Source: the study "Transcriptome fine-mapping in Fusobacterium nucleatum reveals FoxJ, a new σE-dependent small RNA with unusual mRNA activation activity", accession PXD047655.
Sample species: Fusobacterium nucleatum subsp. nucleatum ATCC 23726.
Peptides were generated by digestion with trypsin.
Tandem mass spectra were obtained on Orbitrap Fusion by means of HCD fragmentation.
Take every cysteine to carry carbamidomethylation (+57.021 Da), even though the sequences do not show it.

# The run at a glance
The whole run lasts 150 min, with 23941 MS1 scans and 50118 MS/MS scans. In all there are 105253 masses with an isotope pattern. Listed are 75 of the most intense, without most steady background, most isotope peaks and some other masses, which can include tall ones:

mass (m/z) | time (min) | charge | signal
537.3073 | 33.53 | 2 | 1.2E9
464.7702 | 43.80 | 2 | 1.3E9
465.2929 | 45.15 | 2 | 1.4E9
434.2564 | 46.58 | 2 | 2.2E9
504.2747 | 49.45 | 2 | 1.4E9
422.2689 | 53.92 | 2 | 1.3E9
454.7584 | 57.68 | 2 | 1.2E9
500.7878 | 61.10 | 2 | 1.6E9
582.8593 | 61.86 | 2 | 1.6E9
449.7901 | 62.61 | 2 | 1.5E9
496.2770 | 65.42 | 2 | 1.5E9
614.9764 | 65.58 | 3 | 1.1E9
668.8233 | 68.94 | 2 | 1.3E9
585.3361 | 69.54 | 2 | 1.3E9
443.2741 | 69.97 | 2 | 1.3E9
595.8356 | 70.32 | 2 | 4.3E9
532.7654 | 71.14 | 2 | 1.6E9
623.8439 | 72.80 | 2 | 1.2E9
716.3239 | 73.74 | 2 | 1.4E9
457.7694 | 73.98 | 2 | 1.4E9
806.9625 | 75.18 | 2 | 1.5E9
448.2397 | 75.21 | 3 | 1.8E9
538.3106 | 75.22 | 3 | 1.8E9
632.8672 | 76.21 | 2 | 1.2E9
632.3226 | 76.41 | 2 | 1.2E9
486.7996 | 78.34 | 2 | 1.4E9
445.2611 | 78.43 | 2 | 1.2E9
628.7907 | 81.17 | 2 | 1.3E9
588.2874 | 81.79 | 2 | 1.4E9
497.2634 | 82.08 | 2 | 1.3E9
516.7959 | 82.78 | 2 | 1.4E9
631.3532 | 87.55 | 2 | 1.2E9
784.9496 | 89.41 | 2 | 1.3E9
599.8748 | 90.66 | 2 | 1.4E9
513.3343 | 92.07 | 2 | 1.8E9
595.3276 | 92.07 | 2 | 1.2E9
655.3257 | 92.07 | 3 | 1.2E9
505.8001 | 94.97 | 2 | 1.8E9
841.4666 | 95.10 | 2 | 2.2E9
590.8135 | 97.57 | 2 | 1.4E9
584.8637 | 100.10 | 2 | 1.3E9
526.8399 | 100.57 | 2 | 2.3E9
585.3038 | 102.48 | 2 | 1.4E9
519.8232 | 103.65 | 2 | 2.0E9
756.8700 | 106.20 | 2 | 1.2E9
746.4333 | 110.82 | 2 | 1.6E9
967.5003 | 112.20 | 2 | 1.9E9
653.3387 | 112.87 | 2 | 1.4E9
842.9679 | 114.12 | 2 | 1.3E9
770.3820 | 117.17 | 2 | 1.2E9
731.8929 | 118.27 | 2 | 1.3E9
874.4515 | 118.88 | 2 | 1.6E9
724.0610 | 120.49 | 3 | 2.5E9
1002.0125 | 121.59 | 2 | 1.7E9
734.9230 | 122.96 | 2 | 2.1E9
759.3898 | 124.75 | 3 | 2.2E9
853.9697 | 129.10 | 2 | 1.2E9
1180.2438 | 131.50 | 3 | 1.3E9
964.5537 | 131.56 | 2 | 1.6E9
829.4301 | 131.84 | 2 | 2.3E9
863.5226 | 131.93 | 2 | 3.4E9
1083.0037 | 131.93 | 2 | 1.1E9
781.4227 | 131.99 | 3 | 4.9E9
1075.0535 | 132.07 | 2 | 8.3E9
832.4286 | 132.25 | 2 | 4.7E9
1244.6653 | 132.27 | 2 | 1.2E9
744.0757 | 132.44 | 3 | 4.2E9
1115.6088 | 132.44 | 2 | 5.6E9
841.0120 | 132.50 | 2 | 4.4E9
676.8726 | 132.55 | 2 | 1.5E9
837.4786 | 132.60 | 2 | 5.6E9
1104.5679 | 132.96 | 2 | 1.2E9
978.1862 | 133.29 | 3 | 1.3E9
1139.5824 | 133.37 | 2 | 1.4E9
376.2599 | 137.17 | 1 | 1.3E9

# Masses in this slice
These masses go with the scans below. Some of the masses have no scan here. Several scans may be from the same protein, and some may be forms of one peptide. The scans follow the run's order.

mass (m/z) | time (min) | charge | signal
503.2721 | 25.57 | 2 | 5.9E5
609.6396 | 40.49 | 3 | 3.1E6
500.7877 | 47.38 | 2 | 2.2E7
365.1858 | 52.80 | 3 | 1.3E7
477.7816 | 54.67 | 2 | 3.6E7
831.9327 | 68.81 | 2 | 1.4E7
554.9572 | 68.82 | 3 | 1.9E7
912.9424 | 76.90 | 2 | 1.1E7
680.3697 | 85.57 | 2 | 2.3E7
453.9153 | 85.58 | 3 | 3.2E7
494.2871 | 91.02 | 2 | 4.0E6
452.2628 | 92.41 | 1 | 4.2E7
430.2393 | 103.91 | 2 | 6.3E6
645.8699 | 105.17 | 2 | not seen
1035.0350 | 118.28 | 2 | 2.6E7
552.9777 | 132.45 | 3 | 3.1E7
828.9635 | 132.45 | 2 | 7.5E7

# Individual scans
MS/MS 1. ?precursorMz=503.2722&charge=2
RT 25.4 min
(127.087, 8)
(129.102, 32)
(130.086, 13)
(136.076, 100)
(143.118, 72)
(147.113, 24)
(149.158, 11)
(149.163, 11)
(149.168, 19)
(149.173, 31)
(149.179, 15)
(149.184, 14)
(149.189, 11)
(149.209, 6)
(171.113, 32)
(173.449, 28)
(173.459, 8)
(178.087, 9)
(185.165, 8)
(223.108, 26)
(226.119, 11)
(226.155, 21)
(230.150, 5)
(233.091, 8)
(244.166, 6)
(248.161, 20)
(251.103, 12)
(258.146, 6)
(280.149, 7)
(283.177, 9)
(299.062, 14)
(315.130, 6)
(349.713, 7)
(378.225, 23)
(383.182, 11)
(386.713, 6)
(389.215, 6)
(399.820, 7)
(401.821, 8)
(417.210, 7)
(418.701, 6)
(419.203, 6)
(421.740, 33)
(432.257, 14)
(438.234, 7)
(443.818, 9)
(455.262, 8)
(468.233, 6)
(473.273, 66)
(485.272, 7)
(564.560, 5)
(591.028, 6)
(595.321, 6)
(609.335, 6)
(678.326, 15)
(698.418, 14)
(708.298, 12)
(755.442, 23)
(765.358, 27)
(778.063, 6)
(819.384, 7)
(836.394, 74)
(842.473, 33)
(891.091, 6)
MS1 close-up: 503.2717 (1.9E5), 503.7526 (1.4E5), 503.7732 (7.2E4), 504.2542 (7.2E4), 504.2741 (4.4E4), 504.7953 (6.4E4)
Fragment assignments: 129.102 -> y1-H2O, 130.086 -> y1-NH3, 136.076 -> imm Y, 147.113 -> y1, 223.108 -> a2, 230.150 -> y2-H2O, 233.091 -> b2-H2O, 248.161 -> y2, 251.103 -> b2, 283.177 -> int. GPK, 349.713 -> y6²⁺, 378.225 -> y7²⁺, 421.740 -> y8²⁺, 455.262 -> y4-H2O, 473.273 -> y4, 698.418 -> y6, 755.442 -> y7, 842.473 -> y8
Peptide call: YSGPKPQTK
Confidence: 99%
From: 7TM-HD extracellular (HMPREF0397_0582, D5RBJ7)
Likely also present: AVASMDREK/2 at m/z 503.75, with 171.113 -> b2, 432.257 -> y3, 678.326 -> y5, 765.358 -> y6, 836.394 -> y7

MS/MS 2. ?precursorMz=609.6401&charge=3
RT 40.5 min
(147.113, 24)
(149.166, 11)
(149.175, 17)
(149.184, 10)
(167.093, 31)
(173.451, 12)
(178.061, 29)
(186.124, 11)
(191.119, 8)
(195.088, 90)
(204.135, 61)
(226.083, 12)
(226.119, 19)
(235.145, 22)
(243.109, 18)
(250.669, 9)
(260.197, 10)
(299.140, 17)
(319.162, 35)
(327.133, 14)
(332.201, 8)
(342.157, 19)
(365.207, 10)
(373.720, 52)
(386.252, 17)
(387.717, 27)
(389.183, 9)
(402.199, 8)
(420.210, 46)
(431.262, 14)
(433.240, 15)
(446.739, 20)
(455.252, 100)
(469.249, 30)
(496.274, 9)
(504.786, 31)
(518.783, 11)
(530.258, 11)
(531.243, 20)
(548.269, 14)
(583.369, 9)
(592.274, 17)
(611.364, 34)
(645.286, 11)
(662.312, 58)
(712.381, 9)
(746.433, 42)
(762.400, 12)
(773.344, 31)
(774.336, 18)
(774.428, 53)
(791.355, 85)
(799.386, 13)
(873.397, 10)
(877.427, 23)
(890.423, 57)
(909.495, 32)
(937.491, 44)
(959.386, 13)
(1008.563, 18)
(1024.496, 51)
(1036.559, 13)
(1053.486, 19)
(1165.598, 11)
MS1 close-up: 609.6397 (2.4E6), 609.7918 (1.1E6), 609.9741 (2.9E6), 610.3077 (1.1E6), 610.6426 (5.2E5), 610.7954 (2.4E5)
Fragment assignments: 147.113 -> y1, 186.124 -> y2-H2O, 204.135 -> y2, 226.119 -> int. PQ, 243.109 -> int. NQ, 299.140 -> int. YY-CO, 319.162 -> y3, 327.133 -> int. YY, 386.252 -> b3, 387.717 -> b6²⁺, 389.183 -> int. PQY, 402.199 -> y4-H2O, 420.210 -> y4, 469.249 -> b7²⁺, 518.783 -> b8²⁺, 530.258 -> y5-H2O, 531.243 -> y5-NH3, 548.269 -> y5, 583.369 -> a5, 611.364 -> b5, 645.286 -> y6-NH3, 662.312 -> y6, 746.433 -> a6, 773.344 -> y7-H2O, 774.336 -> y7-NH3, 774.428 -> b6, 791.355 -> y7, 799.386 -> y13²⁺, 873.397 -> y8-NH3, 890.423 -> y8, 909.495 -> a7, 937.491 -> b7, 1008.563 -> a8, 1036.559 -> b8, 1053.486 -> y9, 1165.598 -> b9
Peptide call: TKRPQYYVENQTDGK
Confidence: 99%
From: 7TM-HD extracellular (HMPREF0397_0582, D5RBJ7)

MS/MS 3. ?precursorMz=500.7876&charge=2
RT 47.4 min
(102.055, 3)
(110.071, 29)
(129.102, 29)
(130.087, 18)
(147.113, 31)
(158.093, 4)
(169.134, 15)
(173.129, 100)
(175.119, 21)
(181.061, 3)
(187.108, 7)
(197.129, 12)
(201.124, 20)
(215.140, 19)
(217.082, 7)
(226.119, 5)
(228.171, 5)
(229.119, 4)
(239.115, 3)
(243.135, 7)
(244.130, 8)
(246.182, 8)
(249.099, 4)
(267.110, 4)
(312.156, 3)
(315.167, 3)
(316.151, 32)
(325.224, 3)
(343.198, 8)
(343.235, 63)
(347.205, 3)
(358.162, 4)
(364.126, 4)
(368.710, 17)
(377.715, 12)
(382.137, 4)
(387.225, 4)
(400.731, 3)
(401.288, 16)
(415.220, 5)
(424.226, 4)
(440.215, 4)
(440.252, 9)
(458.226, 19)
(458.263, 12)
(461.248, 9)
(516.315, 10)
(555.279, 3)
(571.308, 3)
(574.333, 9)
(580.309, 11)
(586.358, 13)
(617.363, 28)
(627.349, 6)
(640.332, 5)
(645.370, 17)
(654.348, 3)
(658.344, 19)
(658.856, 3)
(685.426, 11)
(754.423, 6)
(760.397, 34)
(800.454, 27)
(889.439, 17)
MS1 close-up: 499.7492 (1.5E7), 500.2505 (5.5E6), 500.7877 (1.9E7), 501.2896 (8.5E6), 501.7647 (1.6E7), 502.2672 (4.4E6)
Fragment assignments: 129.102 -> y1-H2O, 130.087 -> y1-NH3, 147.113 -> y1, 169.134 -> int. PV-CO, 173.129 -> a2, 197.129 -> int. PV, 201.124 -> b2, 228.171 -> y2-H2O, 229.119 -> int. LD, 244.130 -> int. KD, 246.182 -> y2, 312.156 -> int. DPV, 316.151 -> b3, 325.224 -> y3-H2O, 343.198 -> int. DVK, 343.235 -> y3, 387.225 -> a4, 400.731 -> y7²⁺, 415.220 -> b4, 440.252 -> y4-H2O, 458.226 -> int. DVKD, 458.263 -> y4, 586.358 -> y5, 640.332 -> b6-H2O, 658.344 -> b6, 685.426 -> y6, 800.454 -> y7
Peptide call: SLDVKDPVK
Confidence: 99%
From: 7TM-HD extracellular (HMPREF0397_0582, D5RBJ7)
Likely also present: IEDALNATR/2 at m/z 501.77, with 175.119 -> y1, 243.135 -> b2, 347.205 -> y3, 358.162 -> b3, 461.248 -> y4, 574.333 -> y5, 645.370 -> y6, 760.397 -> y7, 889.439 -> y8

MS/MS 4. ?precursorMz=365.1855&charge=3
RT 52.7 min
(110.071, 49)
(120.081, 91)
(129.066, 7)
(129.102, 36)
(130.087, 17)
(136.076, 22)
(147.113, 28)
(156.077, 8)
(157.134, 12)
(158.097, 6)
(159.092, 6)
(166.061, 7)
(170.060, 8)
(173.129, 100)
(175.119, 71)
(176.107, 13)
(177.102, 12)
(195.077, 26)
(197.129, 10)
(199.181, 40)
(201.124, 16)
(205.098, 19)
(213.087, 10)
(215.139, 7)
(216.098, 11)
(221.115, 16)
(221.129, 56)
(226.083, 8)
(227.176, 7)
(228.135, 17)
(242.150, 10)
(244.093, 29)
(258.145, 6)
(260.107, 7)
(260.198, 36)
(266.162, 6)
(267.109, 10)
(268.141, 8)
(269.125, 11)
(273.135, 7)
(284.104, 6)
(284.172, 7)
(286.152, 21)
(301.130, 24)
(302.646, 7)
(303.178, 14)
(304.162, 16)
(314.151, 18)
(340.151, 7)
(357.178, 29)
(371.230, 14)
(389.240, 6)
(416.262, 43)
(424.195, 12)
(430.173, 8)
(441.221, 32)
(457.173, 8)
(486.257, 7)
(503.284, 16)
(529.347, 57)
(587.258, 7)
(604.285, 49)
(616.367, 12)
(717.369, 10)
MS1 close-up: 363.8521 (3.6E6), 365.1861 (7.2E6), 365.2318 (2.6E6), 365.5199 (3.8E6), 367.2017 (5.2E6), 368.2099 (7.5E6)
Fragment assignments: 110.071 -> imm H, 120.081 -> imm F, 136.076 -> imm Y, 175.119 -> y1, 221.115 -> y3²⁺, 221.129 -> a2, 242.150 -> int. GAI, 286.152 -> y2-H2O, 302.646 -> y4²⁺, 304.162 -> y2, 424.195 -> y3-NH3, 430.173 -> int. YHE, 441.221 -> y3, 587.258 -> y4-NH3, 604.285 -> y4, 717.369 -> y5
Peptide call: TFGAIYHER
Confidence: 99%
From: 7TM-HD extracellular (HMPREF0397_0582, D5RBJ7)

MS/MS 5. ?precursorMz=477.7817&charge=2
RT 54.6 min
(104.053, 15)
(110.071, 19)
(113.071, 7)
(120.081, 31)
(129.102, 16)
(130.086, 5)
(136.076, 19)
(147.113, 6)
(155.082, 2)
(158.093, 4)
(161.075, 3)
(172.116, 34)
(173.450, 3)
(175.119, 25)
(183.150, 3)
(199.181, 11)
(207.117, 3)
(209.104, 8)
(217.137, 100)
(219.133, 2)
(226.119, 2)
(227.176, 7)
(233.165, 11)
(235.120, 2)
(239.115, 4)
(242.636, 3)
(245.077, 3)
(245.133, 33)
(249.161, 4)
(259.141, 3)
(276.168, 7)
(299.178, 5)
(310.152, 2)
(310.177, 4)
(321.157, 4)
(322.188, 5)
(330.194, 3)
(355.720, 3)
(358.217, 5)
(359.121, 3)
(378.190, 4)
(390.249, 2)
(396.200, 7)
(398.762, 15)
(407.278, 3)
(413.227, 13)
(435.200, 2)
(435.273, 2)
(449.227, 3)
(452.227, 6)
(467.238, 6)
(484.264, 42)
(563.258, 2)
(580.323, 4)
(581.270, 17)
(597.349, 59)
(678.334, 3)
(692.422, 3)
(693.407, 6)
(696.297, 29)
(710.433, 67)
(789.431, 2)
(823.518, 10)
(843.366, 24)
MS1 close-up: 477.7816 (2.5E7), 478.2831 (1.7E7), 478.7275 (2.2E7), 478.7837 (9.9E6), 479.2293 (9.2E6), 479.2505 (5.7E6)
Fragment assignments: 104.053 -> imm M, 110.071 -> imm H, 158.093 -> y1-NH3, 175.119 -> y1, 199.181 -> int. II-CO, 209.104 -> int. AH, 217.137 -> a2, 227.176 -> int. II, 239.115 -> int. HT, 242.636 -> y4²⁺, 245.133 -> b2, 259.141 -> y2-NH3, 276.168 -> y2, 299.178 -> y5²⁺, 310.152 -> int. AHT, 322.188 -> int. LAH, 355.720 -> y6²⁺, 358.217 -> b3, 396.200 -> y3-NH3, 413.227 -> y3, 435.273 -> int. ILAH, 467.238 -> y4-NH3, 484.264 -> y4, 580.323 -> y5-NH3, 597.349 -> y5, 692.422 -> y6-H2O, 693.407 -> y6-NH3, 710.433 -> y6, 823.518 -> y7
Peptide call: MIILAHTR
Confidence: 99%
From: 7TM-HD extracellular (HMPREF0397_0582, D5RBJ7)
Likely also present: IFDENYR/2 at m/z 478.73, with 452.227 -> y3, 581.270 -> y4, 696.297 -> y5, 843.366 -> y6

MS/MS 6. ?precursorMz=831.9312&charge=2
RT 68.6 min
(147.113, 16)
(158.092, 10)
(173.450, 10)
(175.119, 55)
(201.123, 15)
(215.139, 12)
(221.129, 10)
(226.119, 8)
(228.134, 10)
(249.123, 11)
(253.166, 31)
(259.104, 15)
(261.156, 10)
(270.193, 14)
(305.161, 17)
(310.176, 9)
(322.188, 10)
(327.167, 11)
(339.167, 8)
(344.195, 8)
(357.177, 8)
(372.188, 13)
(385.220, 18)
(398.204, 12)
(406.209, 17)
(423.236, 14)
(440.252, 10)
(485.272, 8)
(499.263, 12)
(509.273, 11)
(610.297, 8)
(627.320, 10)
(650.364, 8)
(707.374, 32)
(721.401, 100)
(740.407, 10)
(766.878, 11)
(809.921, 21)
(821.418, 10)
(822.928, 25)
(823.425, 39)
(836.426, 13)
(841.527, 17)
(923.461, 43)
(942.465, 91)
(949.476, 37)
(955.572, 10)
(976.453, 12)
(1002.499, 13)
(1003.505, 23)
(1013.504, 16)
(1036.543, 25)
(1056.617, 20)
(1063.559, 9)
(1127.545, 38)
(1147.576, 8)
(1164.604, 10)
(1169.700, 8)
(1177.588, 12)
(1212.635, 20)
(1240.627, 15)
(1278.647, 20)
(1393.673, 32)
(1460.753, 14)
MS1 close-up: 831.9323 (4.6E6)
Fragment assignments: 158.092 -> y1-NH3, 175.119 -> y1, 215.139 -> int. IT, 221.129 -> int. TF-CO, 228.134 -> int. NI, 249.123 -> int. TF, 253.166 -> b2-NH3, 270.193 -> b2, 305.161 -> y2-NH3, 322.188 -> y2, 385.220 -> b3, 406.209 -> y3-NH3, 423.236 -> y3, 499.263 -> b4, 610.297 -> b5-NH3, 627.320 -> b5, 650.364 -> y5, 721.401 -> y6, 740.407 -> b6, 766.878 -> y13-NH3²⁺, 822.928 -> precursor-H2O²⁺, 823.425 -> precursor-NH3²⁺, 836.426 -> y7, 923.461 -> y8, 942.465 -> b8, 1013.504 -> b9, 1036.543 -> y9, 1127.545 -> b10, 1147.576 -> y10-NH3, 1164.604 -> y10, 1212.635 -> a11, 1240.627 -> b11, 1278.647 -> y11, 1393.673 -> y12
Peptide call: IRDNQLSDANITFR
Confidence: 99%
From: 7TM-HD extracellular (HMPREF0397_0582, D5RBJ7)
Likely also present: LSGNLNIGANPTAQYK/2 at m/z 830.94, with 147.113 -> y1, 201.123 -> b2, 310.176 -> y2, 372.188 -> b4, 485.272 -> b5, 509.273 -> y4, 707.374 -> y6, 821.418 -> y7, 949.476 -> y9, 1460.753 -> y14

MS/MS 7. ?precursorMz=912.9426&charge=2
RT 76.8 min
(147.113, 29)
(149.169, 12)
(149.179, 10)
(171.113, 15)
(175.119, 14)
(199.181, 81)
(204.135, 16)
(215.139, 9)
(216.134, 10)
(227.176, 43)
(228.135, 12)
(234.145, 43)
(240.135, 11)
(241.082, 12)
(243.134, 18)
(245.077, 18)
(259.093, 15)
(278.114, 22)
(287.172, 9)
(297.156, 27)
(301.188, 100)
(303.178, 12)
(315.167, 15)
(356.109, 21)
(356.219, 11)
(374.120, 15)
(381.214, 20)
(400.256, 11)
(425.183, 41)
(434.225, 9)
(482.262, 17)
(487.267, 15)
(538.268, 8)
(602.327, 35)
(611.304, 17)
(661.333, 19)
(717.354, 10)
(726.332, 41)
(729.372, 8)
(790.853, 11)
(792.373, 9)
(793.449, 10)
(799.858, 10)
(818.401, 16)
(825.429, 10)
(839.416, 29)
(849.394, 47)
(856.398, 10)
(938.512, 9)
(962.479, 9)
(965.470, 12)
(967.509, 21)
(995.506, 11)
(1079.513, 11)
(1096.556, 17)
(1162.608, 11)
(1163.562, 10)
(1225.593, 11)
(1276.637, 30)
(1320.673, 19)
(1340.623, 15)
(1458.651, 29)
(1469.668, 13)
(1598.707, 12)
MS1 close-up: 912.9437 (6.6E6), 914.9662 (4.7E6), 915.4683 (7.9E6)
Fragment assignments: 147.113 -> y1, 199.181 -> a2, 216.134 -> y2-H2O, 227.176 -> b2, 234.145 -> y2, 356.109 -> int. EED-H2O, 356.219 -> b3, 374.120 -> int. EED, 381.214 -> y3, 482.262 -> y4, 611.304 -> y5, 726.332 -> y6, 790.853 -> y13-H2O²⁺, 799.858 -> y13²⁺, 839.416 -> y7, 856.398 -> y14²⁺, 967.509 -> y8, 1096.556 -> y9, 1225.593 -> y10, 1340.623 -> y11, 1469.668 -> y12, 1598.707 -> y13
Peptide call: LLEEDEEKIDETFSK
Confidence: 99%
From: 7TM-HD extracellular (HMPREF0397_0582, D5RBJ7)

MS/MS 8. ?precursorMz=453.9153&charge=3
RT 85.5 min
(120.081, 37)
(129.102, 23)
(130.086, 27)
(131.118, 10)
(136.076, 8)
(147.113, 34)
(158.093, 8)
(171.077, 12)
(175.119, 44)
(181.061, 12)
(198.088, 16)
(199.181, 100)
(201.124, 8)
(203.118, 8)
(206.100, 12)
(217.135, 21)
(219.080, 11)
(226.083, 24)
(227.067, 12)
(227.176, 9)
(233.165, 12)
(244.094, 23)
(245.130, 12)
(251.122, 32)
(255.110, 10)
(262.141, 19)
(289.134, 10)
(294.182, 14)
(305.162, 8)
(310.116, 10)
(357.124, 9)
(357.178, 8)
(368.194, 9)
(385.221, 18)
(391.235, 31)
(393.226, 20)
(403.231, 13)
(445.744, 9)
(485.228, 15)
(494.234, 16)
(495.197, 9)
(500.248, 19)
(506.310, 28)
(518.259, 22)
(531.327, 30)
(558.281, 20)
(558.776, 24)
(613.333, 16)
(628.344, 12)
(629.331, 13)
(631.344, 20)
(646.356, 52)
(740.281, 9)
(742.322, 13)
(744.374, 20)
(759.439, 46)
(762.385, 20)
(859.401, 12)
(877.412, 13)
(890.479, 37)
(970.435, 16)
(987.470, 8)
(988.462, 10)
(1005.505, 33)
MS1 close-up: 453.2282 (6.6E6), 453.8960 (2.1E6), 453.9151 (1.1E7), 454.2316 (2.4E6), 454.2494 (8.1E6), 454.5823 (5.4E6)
Fragment assignments: 129.102 -> y1-H2O, 130.086 -> y1-NH3, 147.113 -> y1, 199.181 -> a2, 227.176 -> b2, 262.141 -> y2, 357.178 -> int. IQD, 385.221 -> int. IDR, 445.744 -> y7²⁺, 500.248 -> int. DRLD, 531.327 -> y4, 558.281 -> y9-H2O²⁺, 558.776 -> y9-NH3²⁺, 628.344 -> y5-H2O, 629.331 -> y5-NH3, 646.356 -> y5, 759.439 -> y6, 890.479 -> y7, 1005.505 -> y8
Peptide call: LIQDMIDRLDK
Confidence: 50%
Other candidates: IIQDMIDRLDK (prob. 50%)
Mass alone cannot separate the I and L versions.
From: 7TM-HD extracellular (HMPREF0397_0582, D5RBJ7)

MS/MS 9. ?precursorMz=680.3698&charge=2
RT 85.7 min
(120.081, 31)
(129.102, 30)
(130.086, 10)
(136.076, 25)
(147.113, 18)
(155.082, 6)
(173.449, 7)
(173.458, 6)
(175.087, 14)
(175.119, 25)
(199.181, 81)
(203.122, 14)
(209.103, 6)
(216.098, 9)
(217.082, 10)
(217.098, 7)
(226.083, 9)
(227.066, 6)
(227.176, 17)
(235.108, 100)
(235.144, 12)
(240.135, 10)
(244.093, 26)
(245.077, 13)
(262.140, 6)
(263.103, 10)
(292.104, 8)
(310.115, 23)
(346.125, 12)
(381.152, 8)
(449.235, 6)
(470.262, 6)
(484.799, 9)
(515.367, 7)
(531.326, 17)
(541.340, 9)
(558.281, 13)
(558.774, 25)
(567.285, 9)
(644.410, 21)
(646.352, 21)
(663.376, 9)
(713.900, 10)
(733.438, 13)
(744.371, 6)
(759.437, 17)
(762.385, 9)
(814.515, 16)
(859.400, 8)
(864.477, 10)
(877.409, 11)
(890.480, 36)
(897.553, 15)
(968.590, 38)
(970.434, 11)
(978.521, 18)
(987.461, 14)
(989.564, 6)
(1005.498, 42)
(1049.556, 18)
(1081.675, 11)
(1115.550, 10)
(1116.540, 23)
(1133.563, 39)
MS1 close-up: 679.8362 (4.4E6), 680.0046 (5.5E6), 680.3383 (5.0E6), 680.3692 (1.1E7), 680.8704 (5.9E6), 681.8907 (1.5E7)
Fragment assignments: 129.102 -> y1-H2O, 130.086 -> y1-NH3, 147.113 -> y1, 199.181 -> a2, 227.176 -> b2, 262.140 -> y2, 470.262 -> b4, 531.326 -> y4, 558.281 -> y9-H2O²⁺, 558.774 -> y9-NH3²⁺, 567.285 -> y9²⁺, 646.352 -> y5, 759.437 -> y6, 890.480 -> y7, 1005.498 -> y8, 1115.550 -> y9-H2O, 1116.540 -> y9-NH3, 1133.563 -> y9
Peptide call: LIQDMIDRLDK
Confidence: 50%
Other candidates: IIQDMIDRLDK (prob. 50%)
Mass alone cannot separate the I and L versions.
From: 7TM-HD extracellular (HMPREF0397_0582, D5RBJ7)

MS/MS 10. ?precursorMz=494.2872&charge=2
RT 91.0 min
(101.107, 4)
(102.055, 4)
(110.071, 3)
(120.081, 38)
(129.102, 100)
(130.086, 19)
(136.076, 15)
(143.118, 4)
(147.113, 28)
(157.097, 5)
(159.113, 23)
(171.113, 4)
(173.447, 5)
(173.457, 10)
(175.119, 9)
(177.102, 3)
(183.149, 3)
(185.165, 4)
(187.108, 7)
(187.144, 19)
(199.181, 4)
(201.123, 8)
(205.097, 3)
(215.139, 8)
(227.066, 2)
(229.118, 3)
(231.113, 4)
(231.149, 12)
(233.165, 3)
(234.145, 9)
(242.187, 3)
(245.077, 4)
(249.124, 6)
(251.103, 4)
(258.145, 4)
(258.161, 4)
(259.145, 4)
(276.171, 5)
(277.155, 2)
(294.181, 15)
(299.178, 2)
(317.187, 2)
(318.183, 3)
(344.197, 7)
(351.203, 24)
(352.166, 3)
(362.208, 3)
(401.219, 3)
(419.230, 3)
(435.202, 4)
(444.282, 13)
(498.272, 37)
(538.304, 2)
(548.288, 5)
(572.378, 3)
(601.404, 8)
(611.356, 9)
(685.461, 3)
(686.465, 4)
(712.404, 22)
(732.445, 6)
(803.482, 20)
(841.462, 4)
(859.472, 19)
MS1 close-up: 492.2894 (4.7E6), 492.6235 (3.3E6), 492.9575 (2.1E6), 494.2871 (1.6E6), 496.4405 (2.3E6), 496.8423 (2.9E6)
Fragment assignments: 101.107 -> a1, 120.081 -> imm F, 129.102 -> y1-H2O, 130.086 -> y1-NH3, 147.113 -> y1, 258.161 -> b2-H2O, 259.145 -> b2-NH3, 276.171 -> b2, 277.155 -> y2-NH3, 294.181 -> y2, 318.183 -> int. IFG, 344.197 -> int. FTI-H2O, 351.203 -> y3, 352.166 -> int. FGF, 362.208 -> int. FTI, 419.230 -> int. TIFG, 498.272 -> y4, 611.356 -> y5, 712.404 -> y6, 841.462 -> b7, 859.472 -> y7
Peptide call: KFTIFGFK
Confidence: 99%
From: 7TM-HD extracellular (HMPREF0397_0582, D5RBJ7)

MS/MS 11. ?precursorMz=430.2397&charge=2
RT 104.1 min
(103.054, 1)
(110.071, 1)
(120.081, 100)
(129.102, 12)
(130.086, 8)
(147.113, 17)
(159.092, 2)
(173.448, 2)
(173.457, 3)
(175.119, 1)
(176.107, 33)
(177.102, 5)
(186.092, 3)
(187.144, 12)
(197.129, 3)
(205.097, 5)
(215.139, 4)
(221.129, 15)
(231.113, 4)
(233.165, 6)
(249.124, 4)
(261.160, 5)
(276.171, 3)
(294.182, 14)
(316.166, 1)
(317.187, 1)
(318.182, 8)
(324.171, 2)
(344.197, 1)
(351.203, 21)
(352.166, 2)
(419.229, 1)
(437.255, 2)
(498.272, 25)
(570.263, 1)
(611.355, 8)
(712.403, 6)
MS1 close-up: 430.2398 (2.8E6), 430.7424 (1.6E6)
Compared with scan 10, the neutral mass is about 128.09 Da lighter. Recurring here: scan 10's y1, y2, y3, y4, y5 and y6.
Fragment assignments: 120.081 -> imm F, 129.102 -> y1-H2O, 130.086 -> y1-NH3, 147.113 -> y1, 177.102 -> int. FG-CO, 187.144 -> int. TI-CO, 197.129 -> int. TI-H2O, 205.097 -> int. FG, 215.139 -> int. TI, 221.129 -> a2, 231.113 -> b2-H2O, 233.165 -> int. IF-CO, 249.124 -> b2, 261.160 -> int. IF, 276.171 -> y2-H2O, 294.182 -> y2, 318.182 -> int. IFG, 344.197 -> b3-H2O, 351.203 -> y3, 352.166 -> int. FGF, 419.229 -> int. TIFG, 498.272 -> y4, 611.355 -> y5, 712.403 -> y6
Peptide call: FTIFGFK
Confidence: 99%
From: 7TM-HD extracellular (HMPREF0397_0582, D5RBJ7)

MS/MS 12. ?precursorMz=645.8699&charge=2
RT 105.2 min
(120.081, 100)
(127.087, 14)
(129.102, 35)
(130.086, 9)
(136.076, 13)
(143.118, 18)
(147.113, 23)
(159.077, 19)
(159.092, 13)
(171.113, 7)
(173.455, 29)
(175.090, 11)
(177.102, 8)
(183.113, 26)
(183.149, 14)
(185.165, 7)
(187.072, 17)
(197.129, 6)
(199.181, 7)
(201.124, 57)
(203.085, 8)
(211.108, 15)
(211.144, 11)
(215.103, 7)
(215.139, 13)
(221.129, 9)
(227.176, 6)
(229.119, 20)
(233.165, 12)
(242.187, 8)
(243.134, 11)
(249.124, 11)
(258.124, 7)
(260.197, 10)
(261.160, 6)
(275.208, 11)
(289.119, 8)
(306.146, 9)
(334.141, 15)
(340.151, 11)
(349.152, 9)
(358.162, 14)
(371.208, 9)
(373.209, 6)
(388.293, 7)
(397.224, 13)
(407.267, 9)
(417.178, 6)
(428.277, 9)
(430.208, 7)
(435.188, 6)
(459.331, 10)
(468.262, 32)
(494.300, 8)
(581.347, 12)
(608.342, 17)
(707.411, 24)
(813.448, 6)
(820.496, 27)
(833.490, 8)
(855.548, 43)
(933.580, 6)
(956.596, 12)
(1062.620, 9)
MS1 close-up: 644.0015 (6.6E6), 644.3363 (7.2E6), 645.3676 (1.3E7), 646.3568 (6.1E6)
Fragment assignments: 120.081 -> imm F, 129.102 -> y1-H2O, 130.086 -> y1-NH3, 147.113 -> y1, 201.124 -> a2, 211.108 -> b2-H2O, 229.119 -> b2, 242.187 -> y2-H2O, 260.197 -> y2, 340.151 -> b3-H2O, 349.152 -> int. NSF, 358.162 -> b3, 407.267 -> y3, 494.300 -> y4, 581.347 -> y10²⁺, 608.342 -> y5, 707.411 -> y6, 820.496 -> y7, 933.580 -> y8, 1062.620 -> y9
Peptide call: EVEIIVNSFLK
Confidence: 99%
From: 7TM-HD extracellular (HMPREF0397_0582, D5RBJ7)

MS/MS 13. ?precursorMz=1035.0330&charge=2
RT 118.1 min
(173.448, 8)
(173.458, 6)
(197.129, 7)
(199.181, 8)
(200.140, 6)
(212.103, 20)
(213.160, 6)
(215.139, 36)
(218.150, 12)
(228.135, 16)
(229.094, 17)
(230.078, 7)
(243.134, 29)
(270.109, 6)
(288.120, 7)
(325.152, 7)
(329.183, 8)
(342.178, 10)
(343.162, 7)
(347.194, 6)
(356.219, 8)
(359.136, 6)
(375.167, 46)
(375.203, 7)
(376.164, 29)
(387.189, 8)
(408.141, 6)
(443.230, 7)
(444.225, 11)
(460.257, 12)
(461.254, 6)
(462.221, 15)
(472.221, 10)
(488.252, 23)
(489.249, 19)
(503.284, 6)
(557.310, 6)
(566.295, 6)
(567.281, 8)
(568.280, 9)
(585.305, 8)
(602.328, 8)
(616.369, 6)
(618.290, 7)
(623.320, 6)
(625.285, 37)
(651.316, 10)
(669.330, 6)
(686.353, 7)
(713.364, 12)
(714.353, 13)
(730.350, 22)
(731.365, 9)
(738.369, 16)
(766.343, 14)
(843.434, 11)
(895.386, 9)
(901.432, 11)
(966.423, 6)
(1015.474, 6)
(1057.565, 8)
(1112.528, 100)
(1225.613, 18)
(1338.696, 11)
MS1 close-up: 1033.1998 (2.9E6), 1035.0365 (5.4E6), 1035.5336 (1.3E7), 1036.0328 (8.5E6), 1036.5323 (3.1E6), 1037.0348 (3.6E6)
Fragment assignments: 200.140 -> y2-H2O, 212.103 -> int. PN, 215.139 -> a2, 218.150 -> y2, 228.135 -> int. IN, 229.094 -> int. NN, 243.134 -> b2, 329.183 -> y3-H2O, 342.178 -> int. INN, 347.194 -> y3, 356.219 -> b3, 375.167 -> int. PNY, 375.203 -> int. NFL, 376.164 -> int. NNF, 408.141 -> int. YDE, 462.221 -> y4, 488.252 -> int. IPNY, 489.249 -> int. INNF, 566.295 -> b5-H2O, 567.281 -> b5-NH3, 625.285 -> y5, 651.316 -> int. PNYIY, 713.364 -> b6-H2O, 714.353 -> b6-NH3, 738.369 -> y6, 766.343 -> int. PNYIYD, 901.432 -> y7, 1015.474 -> y8, 1112.528 -> y9, 1225.613 -> y10, 1338.696 -> y11
Peptide call: EIINNFLIPNYIYDEAK
Confidence: 50%
Other candidates: EILNNFLIPNYIYDEAK (prob. 50%)
Mass alone cannot separate the I and L versions.
From: 7TM-HD extracellular (HMPREF0397_0582, D5RBJ7)

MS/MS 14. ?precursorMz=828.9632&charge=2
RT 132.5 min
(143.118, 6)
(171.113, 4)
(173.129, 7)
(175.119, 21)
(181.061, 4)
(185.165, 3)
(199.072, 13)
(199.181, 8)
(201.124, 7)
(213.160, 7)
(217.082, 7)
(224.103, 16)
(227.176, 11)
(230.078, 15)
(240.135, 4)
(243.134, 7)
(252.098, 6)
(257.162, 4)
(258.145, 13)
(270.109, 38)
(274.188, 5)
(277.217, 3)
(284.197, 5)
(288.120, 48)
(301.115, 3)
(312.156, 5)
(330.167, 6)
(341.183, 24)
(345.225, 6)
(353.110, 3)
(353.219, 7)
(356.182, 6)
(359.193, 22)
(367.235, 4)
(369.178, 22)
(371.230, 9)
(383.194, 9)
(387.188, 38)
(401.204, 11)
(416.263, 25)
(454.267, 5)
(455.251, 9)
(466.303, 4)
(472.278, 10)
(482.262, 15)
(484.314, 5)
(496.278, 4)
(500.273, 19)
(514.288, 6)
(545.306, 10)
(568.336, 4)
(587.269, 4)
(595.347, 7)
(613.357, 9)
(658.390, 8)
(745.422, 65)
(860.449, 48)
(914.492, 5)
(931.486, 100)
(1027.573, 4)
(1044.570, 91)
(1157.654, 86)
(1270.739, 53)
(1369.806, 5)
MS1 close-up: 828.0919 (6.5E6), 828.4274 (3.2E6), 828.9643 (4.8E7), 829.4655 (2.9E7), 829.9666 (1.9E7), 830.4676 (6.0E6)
Fragment assignments: 143.118 -> int. AV-CO, 171.113 -> int. AV, 173.129 -> int. SI-CO, 175.119 -> y1, 185.165 -> int. VI-CO, 199.072 -> b2-H2O, 199.181 -> int. IL-CO, 201.124 -> int. SI, 213.160 -> int. VI, 217.082 -> b2, 227.176 -> int. IL, 240.135 -> int. SAV-H2O, 243.134 -> int. IE, 257.162 -> y2-NH3, 258.145 -> int. SAV, 270.109 -> b3-H2O, 274.188 -> y2, 284.197 -> int. AVI, 288.120 -> b3, 312.156 -> int. SIE-H2O, 330.167 -> int. SIE, 345.225 -> y3, 359.193 -> a4, 369.178 -> b4-H2O, 371.230 -> int. SAVI, 387.188 -> b4, 401.204 -> int. SIEA, 416.263 -> y4, 472.278 -> a5, 482.262 -> b5-H2O, 500.273 -> b5, 545.306 -> y5, 595.347 -> b6-H2O, 613.357 -> b6, 658.390 -> y6, 745.422 -> y7, 860.449 -> y8, 931.486 -> y9, 1044.570 -> y10, 1157.654 -> y11, 1270.739 -> y12, 1369.806 -> y13
Peptide call: ESAVILLADSIEAAVR
Confidence: 99%
From: 7TM-HD extracellular (HMPREF0397_0582, D5RBJ7)

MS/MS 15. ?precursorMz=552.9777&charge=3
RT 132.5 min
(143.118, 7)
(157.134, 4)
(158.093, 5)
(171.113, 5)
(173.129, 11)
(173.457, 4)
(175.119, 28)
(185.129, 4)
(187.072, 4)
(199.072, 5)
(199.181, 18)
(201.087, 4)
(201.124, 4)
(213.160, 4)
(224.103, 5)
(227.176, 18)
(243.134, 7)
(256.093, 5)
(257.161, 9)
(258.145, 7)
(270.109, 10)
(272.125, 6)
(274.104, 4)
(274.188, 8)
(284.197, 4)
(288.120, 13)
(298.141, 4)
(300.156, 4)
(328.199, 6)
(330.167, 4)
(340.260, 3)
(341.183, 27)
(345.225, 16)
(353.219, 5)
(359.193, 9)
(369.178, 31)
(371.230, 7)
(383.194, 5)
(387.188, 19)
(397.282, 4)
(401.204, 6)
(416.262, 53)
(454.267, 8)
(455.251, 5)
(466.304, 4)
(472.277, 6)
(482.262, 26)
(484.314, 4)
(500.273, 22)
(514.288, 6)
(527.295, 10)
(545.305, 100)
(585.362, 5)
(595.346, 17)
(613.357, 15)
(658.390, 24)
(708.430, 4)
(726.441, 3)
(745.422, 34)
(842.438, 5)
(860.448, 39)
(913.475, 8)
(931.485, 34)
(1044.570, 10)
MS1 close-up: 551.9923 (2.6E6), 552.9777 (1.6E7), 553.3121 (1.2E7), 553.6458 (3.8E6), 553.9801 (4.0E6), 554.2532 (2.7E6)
The same neutral mass as scan 14, in a different charge state and at about the same time. Shared peaks include that scan's y3, y4, y5, y6, y7, y8, y9 and y10.
Fragment assignments: 143.118 -> int. AV-CO, 157.134 -> int. LA-CO, 158.093 -> y1-NH3, 171.113 -> int. AV, 173.129 -> int. SI-CO, 175.119 -> y1, 185.129 -> int. LA, 187.072 -> int. AD, 199.072 -> b2-H2O, 199.181 -> int. IL-CO, 201.087 -> int. EA, 201.124 -> int. SI, 213.160 -> int. VI, 227.176 -> int. IL, 243.134 -> int. IE, 256.093 -> int. ADS-H2O, 257.161 -> y2-NH3, 258.145 -> int. SAV, 270.109 -> b3-H2O, 272.125 -> int. EAA, 274.104 -> int. ADS, 274.188 -> y2, 284.197 -> int. AVI, 288.120 -> b3, 300.156 -> int. LAD, 328.199 -> y3-NH3, 330.167 -> int. SIE, 340.260 -> int. ILL, 345.225 -> y3, 359.193 -> a4, 369.178 -> b4-H2O, 371.230 -> int. SAVI, 387.188 -> b4, 397.282 -> int. AVIL, 401.204 -> int. SIEA, 416.262 -> y4, 472.277 -> a5, 482.262 -> b5-H2O, 500.273 -> b5, 527.295 -> y5-H2O, 545.305 -> y5, 585.362 -> a6, 595.346 -> b6-H2O, 613.357 -> b6, 658.390 -> y6, 708.430 -> b7-H2O, 726.441 -> b7, 745.422 -> y7, 842.438 -> y8-H2O, 860.448 -> y8, 913.475 -> y9-H2O, 931.485 -> y9, 1044.570 -> y10
Peptide call: ESAVILLADSIEAAVR
Confidence: 99%
From: 7TM-HD extracellular (HMPREF0397_0582, D5RBJ7)

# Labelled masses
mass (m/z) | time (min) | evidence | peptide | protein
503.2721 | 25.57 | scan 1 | YSGPKPQTK | 7TM-HD extracellular (D5RBJ7)
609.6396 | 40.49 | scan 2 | TKRPQYYVENQTDGK | 7TM-HD extracellular (D5RBJ7)
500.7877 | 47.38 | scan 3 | SLDVKDPVK | 7TM-HD extracellular (D5RBJ7)
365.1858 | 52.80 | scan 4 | TFGAIYHER | 7TM-HD extracellular (D5RBJ7)
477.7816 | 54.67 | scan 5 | MIILAHTR | 7TM-HD extracellular (D5RBJ7)
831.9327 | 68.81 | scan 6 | IRDNQLSDANITFR | 7TM-HD extracellular (D5RBJ7)
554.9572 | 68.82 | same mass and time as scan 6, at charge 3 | IRDNQLSDANITFR | 7TM-HD extracellular (D5RBJ7)
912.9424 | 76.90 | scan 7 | LLEEDEEKIDETFSK | 7TM-HD extracellular (D5RBJ7)
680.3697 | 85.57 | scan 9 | LIQDMIDRLDK (I or L uncertain) | 7TM-HD extracellular (D5RBJ7)
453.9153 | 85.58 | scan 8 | LIQDMIDRLDK (I or L uncertain) | 7TM-HD extracellular (D5RBJ7)
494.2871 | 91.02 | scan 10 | KFTIFGFK | 7TM-HD extracellular (D5RBJ7)
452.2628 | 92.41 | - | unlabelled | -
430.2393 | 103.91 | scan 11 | FTIFGFK | 7TM-HD extracellular (D5RBJ7)
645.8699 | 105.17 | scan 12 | EVEIIVNSFLK | 7TM-HD extracellular (D5RBJ7)
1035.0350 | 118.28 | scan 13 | EIINNFLIPNYIYDEAK (I or L uncertain) | 7TM-HD extracellular (D5RBJ7)
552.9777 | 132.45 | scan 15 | ESAVILLADSIEAAVR | 7TM-HD extracellular (D5RBJ7)
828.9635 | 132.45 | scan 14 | ESAVILLADSIEAAVR | 7TM-HD extracellular (D5RBJ7)

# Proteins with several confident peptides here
- Scans 1, 2, 3, 4, 5, 6, 7, 8, 9, 10, 11, 12, 13, 14 and 15: 13 peptides of 7TM-HD extracellular (HMPREF0397_0582, D5RBJ7). These scans cover residues 10-17, 95-105, 160-174, 213-229, 528-542, 555-562, 611-644 and 657-690 of its 697 residues.